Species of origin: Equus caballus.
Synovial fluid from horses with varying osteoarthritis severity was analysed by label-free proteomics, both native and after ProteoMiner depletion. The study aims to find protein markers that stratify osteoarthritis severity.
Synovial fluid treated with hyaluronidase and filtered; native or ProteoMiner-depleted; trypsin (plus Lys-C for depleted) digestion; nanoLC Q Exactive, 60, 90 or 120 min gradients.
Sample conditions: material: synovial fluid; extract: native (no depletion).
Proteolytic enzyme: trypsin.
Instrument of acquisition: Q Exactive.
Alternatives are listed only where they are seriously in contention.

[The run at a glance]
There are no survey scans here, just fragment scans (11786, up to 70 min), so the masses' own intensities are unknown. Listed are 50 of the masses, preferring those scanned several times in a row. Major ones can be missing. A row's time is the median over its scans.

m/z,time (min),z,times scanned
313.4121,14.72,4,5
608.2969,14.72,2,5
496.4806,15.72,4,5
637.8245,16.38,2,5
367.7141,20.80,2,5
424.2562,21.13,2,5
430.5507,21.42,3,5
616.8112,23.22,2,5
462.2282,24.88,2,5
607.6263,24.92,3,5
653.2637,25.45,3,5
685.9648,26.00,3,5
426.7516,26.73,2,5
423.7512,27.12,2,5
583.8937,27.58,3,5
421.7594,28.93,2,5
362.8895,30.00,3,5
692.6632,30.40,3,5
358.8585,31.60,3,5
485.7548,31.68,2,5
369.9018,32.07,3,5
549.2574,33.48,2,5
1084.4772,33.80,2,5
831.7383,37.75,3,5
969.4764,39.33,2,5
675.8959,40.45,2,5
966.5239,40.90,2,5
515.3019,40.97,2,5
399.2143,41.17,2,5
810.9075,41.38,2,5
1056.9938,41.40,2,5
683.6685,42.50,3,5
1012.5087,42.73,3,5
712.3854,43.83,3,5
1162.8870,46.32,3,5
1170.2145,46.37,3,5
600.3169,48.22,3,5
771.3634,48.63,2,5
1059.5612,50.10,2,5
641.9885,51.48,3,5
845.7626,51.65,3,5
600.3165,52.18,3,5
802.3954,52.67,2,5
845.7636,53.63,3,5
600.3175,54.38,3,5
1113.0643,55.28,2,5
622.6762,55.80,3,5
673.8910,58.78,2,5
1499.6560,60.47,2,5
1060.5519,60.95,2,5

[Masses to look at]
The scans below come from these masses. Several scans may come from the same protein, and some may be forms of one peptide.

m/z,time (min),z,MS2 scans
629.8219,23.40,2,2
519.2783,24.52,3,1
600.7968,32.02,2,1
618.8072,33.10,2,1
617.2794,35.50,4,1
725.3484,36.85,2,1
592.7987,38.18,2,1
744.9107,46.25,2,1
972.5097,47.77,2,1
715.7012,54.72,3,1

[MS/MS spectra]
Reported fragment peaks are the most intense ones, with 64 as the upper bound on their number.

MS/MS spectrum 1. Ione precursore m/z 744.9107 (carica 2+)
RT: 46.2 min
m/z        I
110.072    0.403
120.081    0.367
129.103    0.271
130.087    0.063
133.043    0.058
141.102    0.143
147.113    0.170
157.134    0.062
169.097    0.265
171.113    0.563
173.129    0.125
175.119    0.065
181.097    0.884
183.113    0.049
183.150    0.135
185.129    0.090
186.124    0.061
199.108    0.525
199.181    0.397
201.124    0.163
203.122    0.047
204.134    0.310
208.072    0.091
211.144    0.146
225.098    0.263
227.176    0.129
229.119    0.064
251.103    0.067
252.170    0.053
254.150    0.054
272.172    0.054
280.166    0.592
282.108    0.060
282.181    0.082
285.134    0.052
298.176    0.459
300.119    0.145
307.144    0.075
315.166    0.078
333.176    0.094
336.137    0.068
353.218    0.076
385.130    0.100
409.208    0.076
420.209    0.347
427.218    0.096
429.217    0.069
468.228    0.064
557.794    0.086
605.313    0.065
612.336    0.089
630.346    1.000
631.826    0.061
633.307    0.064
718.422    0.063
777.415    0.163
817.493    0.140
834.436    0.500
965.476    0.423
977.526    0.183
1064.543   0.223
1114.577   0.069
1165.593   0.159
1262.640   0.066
Candidate sequences: {"ILPTVMGFPLSEGK": "99%"}
Protein: Carboxylic ester hydrolase (LOC100050685, A0A9L0SFT5)
Explained peaks: [(120.081, "F immonium"), (129.103, "y1-H2O"), (130.087, "y1-NH3"), (147.113, "y1"), (186.124, "y2-H2O"), (199.181, "a2"), (204.134, "y2"), (227.176, "b2"), (280.166, "PTV-H2O internal"), (298.176, "PTV internal"), (315.166, "y3-H2O"), (333.176, "y3"), (336.137, "MGF internal"), (409.208, "y8-NH3^2"), (420.209, "y4"), (427.218, "PLSE internal"), (429.217, "PTVM internal"), (612.336, "y6-H2O"), (630.346, "y6"), (631.826, "y12^2"), (633.307, "PTVMGF internal"), (777.415, "y7"), (834.436, "y8"), (965.476, "y9"), (1064.543, "y10"), (1165.593, "y11"), (1262.640, "y12")]

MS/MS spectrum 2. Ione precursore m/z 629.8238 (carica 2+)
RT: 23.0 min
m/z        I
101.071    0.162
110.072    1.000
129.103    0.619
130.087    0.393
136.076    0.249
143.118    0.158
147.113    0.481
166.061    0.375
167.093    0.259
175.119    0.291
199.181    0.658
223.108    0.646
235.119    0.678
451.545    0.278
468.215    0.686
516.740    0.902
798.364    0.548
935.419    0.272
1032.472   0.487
Candidate sequences: {"LLPHADEVSQK and a sodium ion in place of a proton (+21.982 Da), position not fixed by the fragments": "40%"}
Protein: Apolipoprotein A-IV (APOA4, A0A5F5PEE6), if the peptide is right
Explained peaks: [(101.071, "Q immonium"), (110.072, "H immonium"), (129.103, "y1-H2O"), (130.087, "y1-NH3"), (147.113, "y1"), (199.181, "a2"), (235.119, "PH internal"), (468.215, "y8^2"), (516.740, "y9^2"), (935.419, "y8"), (1032.472, "y9")]

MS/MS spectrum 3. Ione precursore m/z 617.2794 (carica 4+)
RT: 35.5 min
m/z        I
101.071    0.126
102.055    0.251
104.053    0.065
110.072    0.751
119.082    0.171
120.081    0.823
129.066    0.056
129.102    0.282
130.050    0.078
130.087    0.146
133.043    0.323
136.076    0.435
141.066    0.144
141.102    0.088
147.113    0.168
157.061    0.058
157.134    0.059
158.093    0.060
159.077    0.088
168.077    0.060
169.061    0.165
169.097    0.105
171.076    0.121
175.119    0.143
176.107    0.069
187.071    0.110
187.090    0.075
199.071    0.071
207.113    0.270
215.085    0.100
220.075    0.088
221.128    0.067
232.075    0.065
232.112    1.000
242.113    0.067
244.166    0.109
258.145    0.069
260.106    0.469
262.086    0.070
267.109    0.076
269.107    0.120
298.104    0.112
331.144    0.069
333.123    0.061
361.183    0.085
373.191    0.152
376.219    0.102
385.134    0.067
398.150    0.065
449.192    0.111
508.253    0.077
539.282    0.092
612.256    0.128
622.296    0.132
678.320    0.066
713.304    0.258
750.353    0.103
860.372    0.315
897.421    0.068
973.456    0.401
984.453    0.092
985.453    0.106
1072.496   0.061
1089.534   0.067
Candidate sequences: {"QGESFTC(cam)AVMHEAVENHYTQK": "90%"}
Protein: Immunoglobulin heavy constant mu (IGHM, H9GZQ9)
Explained peaks: [(101.071, "a1"), (102.055, "E immonium"), (104.053, "M immonium"), (110.072, "H immonium"), (120.081, "F immonium"), (129.102, "y1-H2O"), (130.087, "y1-NH3"), (133.043, "C(cam) immonium"), (136.076, "Y immonium"), (147.113, "y1"), (158.093, "a2"), (168.077, "b2-H2O"), (169.061, "b2-NH3"), (258.145, "y2-NH3"), (298.104, "b3-NH3"), (331.144, "C(cam)AV internal"), (333.123, "TC(cam)A internal"), (376.219, "y3"), (385.134, "b4-NH3"), (398.150, "MHE internal"), (539.282, "y4"), (678.320, "y11^2"), (1089.534, "y9")]
Apparently also in the isolation window: C(cam)VLFTYGGC(cam)R, charge 2, m/z 616.78; its peaks: y1 175.119, b2 260.106, b3 373.191, y4 449.192, y5 612.256, y6 713.304, y7 860.372, y8 973.456

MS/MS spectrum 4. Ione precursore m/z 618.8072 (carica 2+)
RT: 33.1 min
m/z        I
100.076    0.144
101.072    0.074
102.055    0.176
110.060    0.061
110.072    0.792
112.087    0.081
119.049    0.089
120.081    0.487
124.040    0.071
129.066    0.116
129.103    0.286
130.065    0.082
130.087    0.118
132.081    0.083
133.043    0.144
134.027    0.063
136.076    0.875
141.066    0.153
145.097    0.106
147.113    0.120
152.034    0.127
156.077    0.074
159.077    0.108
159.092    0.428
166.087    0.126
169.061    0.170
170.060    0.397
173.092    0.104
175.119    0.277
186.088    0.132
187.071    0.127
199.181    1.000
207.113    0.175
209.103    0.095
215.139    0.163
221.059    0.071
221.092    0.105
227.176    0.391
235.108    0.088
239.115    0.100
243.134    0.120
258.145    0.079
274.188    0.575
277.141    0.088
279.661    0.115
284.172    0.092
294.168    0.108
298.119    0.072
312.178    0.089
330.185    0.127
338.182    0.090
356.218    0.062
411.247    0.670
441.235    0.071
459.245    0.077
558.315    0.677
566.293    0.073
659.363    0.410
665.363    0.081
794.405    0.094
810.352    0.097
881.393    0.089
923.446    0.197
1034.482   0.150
Candidate sequences: {"LLEAC(triox)TFHRV": "90%"}
Protein: Serotransferrin (TF, P27425)
Explained peaks: [(100.076, "y1-H2O"), (102.055, "E immonium"), (110.072, "H immonium"), (112.087, "R-NH3 immonium"), (120.081, "F immonium"), (199.181, "a2"), (215.139, "LE-CO internal"), (227.176, "b2"), (243.134, "LE internal"), (274.188, "y2"), (294.168, "HR internal"), (330.185, "y5^2"), (356.218, "b3"), (411.247, "y3"), (441.235, "FHR internal"), (558.315, "y4"), (659.363, "y5"), (810.352, "y6"), (881.393, "y7")]

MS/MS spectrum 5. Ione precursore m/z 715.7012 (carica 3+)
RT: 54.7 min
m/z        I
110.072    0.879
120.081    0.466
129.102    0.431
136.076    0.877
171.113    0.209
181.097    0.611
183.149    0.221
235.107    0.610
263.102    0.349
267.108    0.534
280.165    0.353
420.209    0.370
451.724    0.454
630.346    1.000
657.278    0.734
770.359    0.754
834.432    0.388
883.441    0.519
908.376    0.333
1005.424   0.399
Relative to scan 1, the neutral mass is about 656.27 Da heavier. Shared peaks include that scan's y4, y6 and y8. Shifted by that mass: scan 1's b2 to 883.441 (b7 here).
Candidate sequences: {"HEFGWILPTVMGFPLSEGK": "90%"}
Protein: Carboxylic ester hydrolase (LOC100050685, A0A9L0SFT5)
Explained peaks: [(110.072, "H immonium"), (120.081, "F immonium"), (129.102, "y1-H2O"), (267.108, "b2"), (420.209, "y4"), (630.346, "y6"), (657.278, "b5"), (770.359, "b6"), (834.432, "y8"), (883.441, "b7")]

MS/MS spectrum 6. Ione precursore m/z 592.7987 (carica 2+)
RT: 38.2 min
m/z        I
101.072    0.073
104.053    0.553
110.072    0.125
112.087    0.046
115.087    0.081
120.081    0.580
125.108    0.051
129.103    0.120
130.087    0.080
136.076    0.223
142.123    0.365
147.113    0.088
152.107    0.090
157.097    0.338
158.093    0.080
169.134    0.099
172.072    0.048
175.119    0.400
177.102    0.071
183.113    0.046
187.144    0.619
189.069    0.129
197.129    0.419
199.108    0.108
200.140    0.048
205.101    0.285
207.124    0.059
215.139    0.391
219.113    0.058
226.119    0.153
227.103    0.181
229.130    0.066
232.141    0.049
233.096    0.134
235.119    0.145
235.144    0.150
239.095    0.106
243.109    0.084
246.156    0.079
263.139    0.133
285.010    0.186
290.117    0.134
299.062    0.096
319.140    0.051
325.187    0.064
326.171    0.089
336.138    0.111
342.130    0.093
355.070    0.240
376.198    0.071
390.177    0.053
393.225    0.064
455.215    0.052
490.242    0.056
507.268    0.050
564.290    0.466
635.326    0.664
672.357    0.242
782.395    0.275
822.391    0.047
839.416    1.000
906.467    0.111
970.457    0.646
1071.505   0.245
Candidate sequences: {"ITMGFAGNFAR": "99%"}
Protein: Carboxylic ester hydrolase (LOC100050685, A0A9L0SFT5)
Explained peaks: [(104.053, "M immonium"), (112.087, "R-NH3 immonium"), (120.081, "F immonium"), (158.093, "y1-NH3"), (172.072, "GN internal"), (175.119, "y1"), (187.144, "a2"), (189.069, "MG internal"), (197.129, "b2-H2O"), (205.101, "TM-CO internal"), (215.139, "b2"), (219.113, "FA internal"), (229.130, "y2-NH3"), (233.096, "TM internal"), (243.109, "AGN internal"), (246.156, "y2"), (290.117, "TMG internal"), (319.140, "GNF internal"), (336.138, "MGF internal"), (376.198, "y3-NH3"), (390.177, "FAGN internal"), (393.225, "y3"), (490.242, "y4-NH3"), (507.268, "y4"), (564.290, "y5"), (635.326, "y6"), (782.395, "y7"), (822.391, "y8-NH3"), (839.416, "y8"), (970.457, "y9"), (1071.505, "y10")]

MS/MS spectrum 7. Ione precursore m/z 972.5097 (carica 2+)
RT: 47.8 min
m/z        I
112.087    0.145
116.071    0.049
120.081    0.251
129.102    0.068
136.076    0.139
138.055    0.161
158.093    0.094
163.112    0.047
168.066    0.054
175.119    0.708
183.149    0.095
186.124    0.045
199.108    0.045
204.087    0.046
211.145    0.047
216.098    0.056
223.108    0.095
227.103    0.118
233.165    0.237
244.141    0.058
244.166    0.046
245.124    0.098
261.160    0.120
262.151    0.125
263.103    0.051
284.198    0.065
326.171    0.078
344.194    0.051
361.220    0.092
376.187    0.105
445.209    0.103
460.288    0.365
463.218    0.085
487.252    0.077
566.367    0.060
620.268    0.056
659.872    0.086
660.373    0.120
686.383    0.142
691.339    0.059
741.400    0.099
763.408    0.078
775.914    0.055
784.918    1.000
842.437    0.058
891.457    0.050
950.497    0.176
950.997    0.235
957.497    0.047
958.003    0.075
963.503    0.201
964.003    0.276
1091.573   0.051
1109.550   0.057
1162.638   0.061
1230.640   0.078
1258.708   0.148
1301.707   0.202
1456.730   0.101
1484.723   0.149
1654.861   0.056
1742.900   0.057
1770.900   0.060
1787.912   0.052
Candidate sequences: {"LFDSYPITVTVPEVVSR and a sodium ion in place of a proton (+21.982 Da), position not fixed by the fragments": "90%"}
Protein: Clusterin (CLU, Q29482)
Explained peaks: [(112.087, "R-NH3 immonium"), (120.081, "F immonium"), (136.076, "Y immonium"), (158.093, "y1-NH3"), (175.119, "y1"), (183.149, "PI-CO internal"), (211.145, "PI internal"), (233.165, "a2"), (244.141, "y2-H2O"), (245.124, "y2-NH3"), (261.160, "b2"), (262.151, "y2"), (263.103, "FD internal"), (344.194, "y3-NH3"), (361.220, "y3"), (376.187, "b3"), (445.209, "b4-H2O"), (460.288, "y4"), (463.218, "b4"), (659.872, "y12^2"), (660.373, "y12^2 13C"), (691.339, "y6-NH3"), (741.400, "y13^2"), (775.914, "y14-H2O^2"), (784.918, "y14^2"), (842.437, "y15^2"), (891.457, "y8-NH3"), (963.503, "prec-H2O^2"), (964.003, "prec-NH3^2"), (1091.573, "y10-NH3"), (1301.707, "y12-NH3"), (1456.730, "a13"), (1484.723, "b13")]

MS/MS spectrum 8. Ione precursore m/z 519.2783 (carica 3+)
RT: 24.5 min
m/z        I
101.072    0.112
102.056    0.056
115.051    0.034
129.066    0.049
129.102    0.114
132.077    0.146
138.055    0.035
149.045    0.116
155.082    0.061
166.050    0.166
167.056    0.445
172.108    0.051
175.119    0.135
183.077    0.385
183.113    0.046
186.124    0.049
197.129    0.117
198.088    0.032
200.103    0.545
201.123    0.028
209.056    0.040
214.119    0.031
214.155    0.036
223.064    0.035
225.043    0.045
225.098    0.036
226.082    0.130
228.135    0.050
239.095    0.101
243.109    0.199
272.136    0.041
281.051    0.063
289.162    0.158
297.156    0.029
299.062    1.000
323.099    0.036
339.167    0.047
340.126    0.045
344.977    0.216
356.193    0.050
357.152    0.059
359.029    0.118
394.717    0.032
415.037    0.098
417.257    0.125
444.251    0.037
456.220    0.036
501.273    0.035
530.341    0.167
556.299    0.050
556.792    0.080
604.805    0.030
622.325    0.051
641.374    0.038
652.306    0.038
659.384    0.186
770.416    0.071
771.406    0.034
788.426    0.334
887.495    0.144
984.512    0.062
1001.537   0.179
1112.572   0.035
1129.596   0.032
Candidate sequences: {"AQINQNVEELKNR": "99%"}
Protein: Apolipoprotein A-IV (APOA4, A0A5F5PEE6)
Explained peaks: [(101.072, "Q immonium"), (102.056, "E immonium"), (172.108, "a2"), (175.119, "y1"), (183.077, "b2-NH3"), (186.124, "NV-CO internal"), (200.103, "b2"), (214.119, "NV internal"), (228.135, "IN internal"), (243.109, "NQ internal"), (272.136, "y2-NH3"), (289.162, "y2"), (356.193, "QIN internal"), (357.152, "NQN internal"), (394.717, "y6^2"), (417.257, "y3"), (444.251, "y7^2"), (456.220, "NQNV internal"), (501.273, "y8^2"), (530.341, "y4"), (556.299, "y9-H2O^2"), (556.792, "y9-NH3^2"), (622.325, "y10^2"), (641.374, "y5-H2O"), (652.306, "b6-NH3"), (659.384, "y5"), (770.416, "y6-H2O"), (771.406, "y6-NH3"), (788.426, "y6"), (887.495, "y7"), (984.512, "y8-NH3"), (1001.537, "y8"), (1112.572, "y9-NH3"), (1129.596, "y9")]

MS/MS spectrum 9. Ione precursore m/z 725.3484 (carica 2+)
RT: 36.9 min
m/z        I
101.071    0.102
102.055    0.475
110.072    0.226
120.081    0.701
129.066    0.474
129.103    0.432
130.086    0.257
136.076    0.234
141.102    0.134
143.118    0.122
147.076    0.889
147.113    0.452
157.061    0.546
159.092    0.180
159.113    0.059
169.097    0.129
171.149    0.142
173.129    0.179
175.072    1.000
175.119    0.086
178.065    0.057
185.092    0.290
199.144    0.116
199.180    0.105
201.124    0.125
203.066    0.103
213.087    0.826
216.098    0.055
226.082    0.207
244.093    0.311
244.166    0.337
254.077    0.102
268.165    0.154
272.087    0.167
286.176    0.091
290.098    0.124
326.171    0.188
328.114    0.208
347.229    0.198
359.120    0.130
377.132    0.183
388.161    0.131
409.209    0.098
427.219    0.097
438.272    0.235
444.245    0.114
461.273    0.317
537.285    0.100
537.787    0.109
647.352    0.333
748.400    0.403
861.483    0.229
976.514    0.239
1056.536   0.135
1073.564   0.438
Candidate sequences: {"SSSDPDLTWNSLK": "99%"}
Protein: Serotransferrin (TF, P27425)
Explained peaks: [(129.103, "y1-H2O"), (130.086, "y1-NH3"), (147.076, "a2"), (147.113, "y1"), (157.061, "b2-H2O"), (159.092, "W immonium"), (173.129, "SL-CO internal"), (175.072, "b2"), (185.092, "DP-CO internal"), (201.124, "SL internal"), (203.066, "SD internal"), (213.087, "DP internal"), (244.093, "b3-H2O"), (272.087, "SSD-H2O internal"), (290.098, "SSD internal"), (326.171, "PDL internal"), (328.114, "DPD internal"), (347.229, "y3"), (359.120, "b4-H2O"), (377.132, "b4"), (388.161, "WNS internal"), (427.219, "PDLT internal"), (444.245, "y4-NH3"), (461.273, "y4"), (537.285, "y9^2"), (537.787, "y9^2 13C"), (647.352, "y5"), (748.400, "y6"), (861.483, "y7"), (976.514, "y8"), (1056.536, "y9-NH3"), (1073.564, "y9")]

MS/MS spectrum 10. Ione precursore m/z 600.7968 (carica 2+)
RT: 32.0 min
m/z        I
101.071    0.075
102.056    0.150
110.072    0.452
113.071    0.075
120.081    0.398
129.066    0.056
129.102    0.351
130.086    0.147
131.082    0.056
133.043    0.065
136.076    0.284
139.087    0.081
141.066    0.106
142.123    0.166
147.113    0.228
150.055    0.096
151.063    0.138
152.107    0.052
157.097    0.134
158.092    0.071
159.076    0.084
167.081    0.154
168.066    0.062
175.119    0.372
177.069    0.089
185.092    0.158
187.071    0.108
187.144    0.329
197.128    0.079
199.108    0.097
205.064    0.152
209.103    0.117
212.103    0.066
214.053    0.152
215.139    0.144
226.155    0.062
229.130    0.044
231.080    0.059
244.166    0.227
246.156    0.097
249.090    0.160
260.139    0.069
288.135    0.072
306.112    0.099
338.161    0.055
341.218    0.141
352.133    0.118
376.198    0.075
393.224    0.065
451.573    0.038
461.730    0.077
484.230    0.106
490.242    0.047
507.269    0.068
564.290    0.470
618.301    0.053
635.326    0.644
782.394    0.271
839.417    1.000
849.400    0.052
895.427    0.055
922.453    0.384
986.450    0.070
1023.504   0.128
Against scan 6, this peptide measures about 16.00 Da heavier. Shared peaks include that scan's y1, y2, y3, y4, y5, y6, y7 and y8. Shifted by that mass: scan 6's y9 to 986.450.
Candidate sequences: {"ITM(ox)GFAGNFAR": "99%"}
Protein: Carboxylic ester hydrolase (LOC100050685, A0A9L0SFT5)
Explained peaks: [(101.071, "AG-CO internal"), (120.081, "F immonium"), (129.066, "AG internal"), (158.092, "y1-NH3"), (175.119, "y1"), (177.069, "M(ox)G-CO internal"), (187.144, "a2"), (197.128, "b2-H2O"), (205.064, "M(ox)G internal"), (215.139, "b2"), (229.130, "y2-NH3"), (231.080, "TM(ox)-H2O internal"), (246.156, "y2"), (249.090, "TM(ox) internal"), (306.112, "TM(ox)G internal"), (352.133, "M(ox)GF internal"), (376.198, "y3-NH3"), (393.224, "y3"), (490.242, "y4-NH3"), (507.269, "y4"), (564.290, "y5"), (618.301, "y6-NH3"), (635.326, "y6"), (782.394, "y7"), (839.417, "y8"), (922.453, "y9-CH4SO"), (986.450, "y9"), (1023.504, "y10-CH4SO")]

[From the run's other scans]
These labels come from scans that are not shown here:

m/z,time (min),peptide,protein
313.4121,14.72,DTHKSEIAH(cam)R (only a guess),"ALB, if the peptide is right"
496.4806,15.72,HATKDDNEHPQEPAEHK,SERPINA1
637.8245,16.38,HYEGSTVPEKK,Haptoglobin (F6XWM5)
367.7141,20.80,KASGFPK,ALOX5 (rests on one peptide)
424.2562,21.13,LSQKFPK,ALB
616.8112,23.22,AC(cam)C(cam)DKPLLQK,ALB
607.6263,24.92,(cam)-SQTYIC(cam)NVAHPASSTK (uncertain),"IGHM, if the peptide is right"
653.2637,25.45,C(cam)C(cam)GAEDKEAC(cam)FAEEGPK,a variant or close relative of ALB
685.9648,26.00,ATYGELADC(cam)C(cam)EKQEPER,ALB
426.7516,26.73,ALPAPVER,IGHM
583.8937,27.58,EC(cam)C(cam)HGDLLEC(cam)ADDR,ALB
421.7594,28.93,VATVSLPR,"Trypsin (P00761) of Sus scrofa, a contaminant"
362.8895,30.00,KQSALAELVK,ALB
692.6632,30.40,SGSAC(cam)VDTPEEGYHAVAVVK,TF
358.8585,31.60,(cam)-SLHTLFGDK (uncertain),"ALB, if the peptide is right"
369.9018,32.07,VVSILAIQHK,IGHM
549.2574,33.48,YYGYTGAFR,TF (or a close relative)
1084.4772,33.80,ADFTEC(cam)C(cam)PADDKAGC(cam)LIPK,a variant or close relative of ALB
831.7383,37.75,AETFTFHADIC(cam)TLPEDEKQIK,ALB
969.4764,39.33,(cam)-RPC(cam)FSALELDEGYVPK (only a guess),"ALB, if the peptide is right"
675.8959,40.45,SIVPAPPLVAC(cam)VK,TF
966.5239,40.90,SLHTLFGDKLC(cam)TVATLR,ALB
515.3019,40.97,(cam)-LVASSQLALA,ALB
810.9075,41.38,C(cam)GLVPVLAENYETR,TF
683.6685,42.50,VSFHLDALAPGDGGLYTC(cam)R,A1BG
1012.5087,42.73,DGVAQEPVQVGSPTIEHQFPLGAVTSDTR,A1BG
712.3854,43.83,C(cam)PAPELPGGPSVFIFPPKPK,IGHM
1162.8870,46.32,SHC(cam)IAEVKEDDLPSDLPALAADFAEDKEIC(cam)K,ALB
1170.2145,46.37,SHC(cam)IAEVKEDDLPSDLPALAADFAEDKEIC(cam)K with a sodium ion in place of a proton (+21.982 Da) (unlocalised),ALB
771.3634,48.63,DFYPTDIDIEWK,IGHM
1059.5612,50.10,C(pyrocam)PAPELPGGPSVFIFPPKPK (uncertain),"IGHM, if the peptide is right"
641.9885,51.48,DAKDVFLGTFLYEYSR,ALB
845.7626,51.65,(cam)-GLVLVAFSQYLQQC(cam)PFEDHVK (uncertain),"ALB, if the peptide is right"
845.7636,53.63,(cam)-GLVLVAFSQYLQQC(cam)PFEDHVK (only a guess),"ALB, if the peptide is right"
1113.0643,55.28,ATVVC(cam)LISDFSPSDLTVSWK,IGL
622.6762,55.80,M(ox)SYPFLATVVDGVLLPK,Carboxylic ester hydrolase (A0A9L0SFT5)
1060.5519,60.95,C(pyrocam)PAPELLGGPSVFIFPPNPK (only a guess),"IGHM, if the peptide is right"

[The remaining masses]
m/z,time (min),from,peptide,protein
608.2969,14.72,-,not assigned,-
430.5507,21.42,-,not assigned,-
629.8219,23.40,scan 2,"LLPHADEVSQK and a sodium ion in place of a proton (+21.982 Da), position not fixed by the fragments (only a guess)","APOA4, if the peptide is right"
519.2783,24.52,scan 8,AQINQNVEELKNR,APOA4
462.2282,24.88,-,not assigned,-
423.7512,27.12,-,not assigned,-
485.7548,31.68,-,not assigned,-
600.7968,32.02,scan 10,ITM(ox)GFAGNFAR,Carboxylic ester hydrolase (A0A9L0SFT5)
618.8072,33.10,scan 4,LLEAC(triox)TFHRV,TF
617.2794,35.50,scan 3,QGESFTC(cam)AVMHEAVENHYTQK,IGHM
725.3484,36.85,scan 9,SSSDPDLTWNSLK,TF
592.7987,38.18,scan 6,ITMGFAGNFAR,Carboxylic ester hydrolase (A0A9L0SFT5)
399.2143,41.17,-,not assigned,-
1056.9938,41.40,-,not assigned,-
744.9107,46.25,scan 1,ILPTVMGFPLSEGK,Carboxylic ester hydrolase (A0A9L0SFT5)
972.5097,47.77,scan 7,LFDSYPITVTVPEVVSR with a sodium ion in place of a proton (+21.982 Da) (unlocalised),CLU
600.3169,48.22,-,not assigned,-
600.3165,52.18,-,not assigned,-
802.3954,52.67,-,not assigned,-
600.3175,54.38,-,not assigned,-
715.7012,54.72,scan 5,HEFGWILPTVMGFPLSEGK,Carboxylic ester hydrolase (A0A9L0SFT5)
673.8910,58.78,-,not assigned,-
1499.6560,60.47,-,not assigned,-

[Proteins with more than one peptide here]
- Scans 1, 5, 6 and 10: 3 peptides of Carboxylic ester hydrolase (LOC100050685, A0A9L0SFT5). These scans cover residues 340-358 and 481-491 of its 550 residues.
- Scans 4 and 9: 2 peptides of Serotransferrin (TF, P27425). These scans cover residues 457-469 and 697-706 of its 706 residues.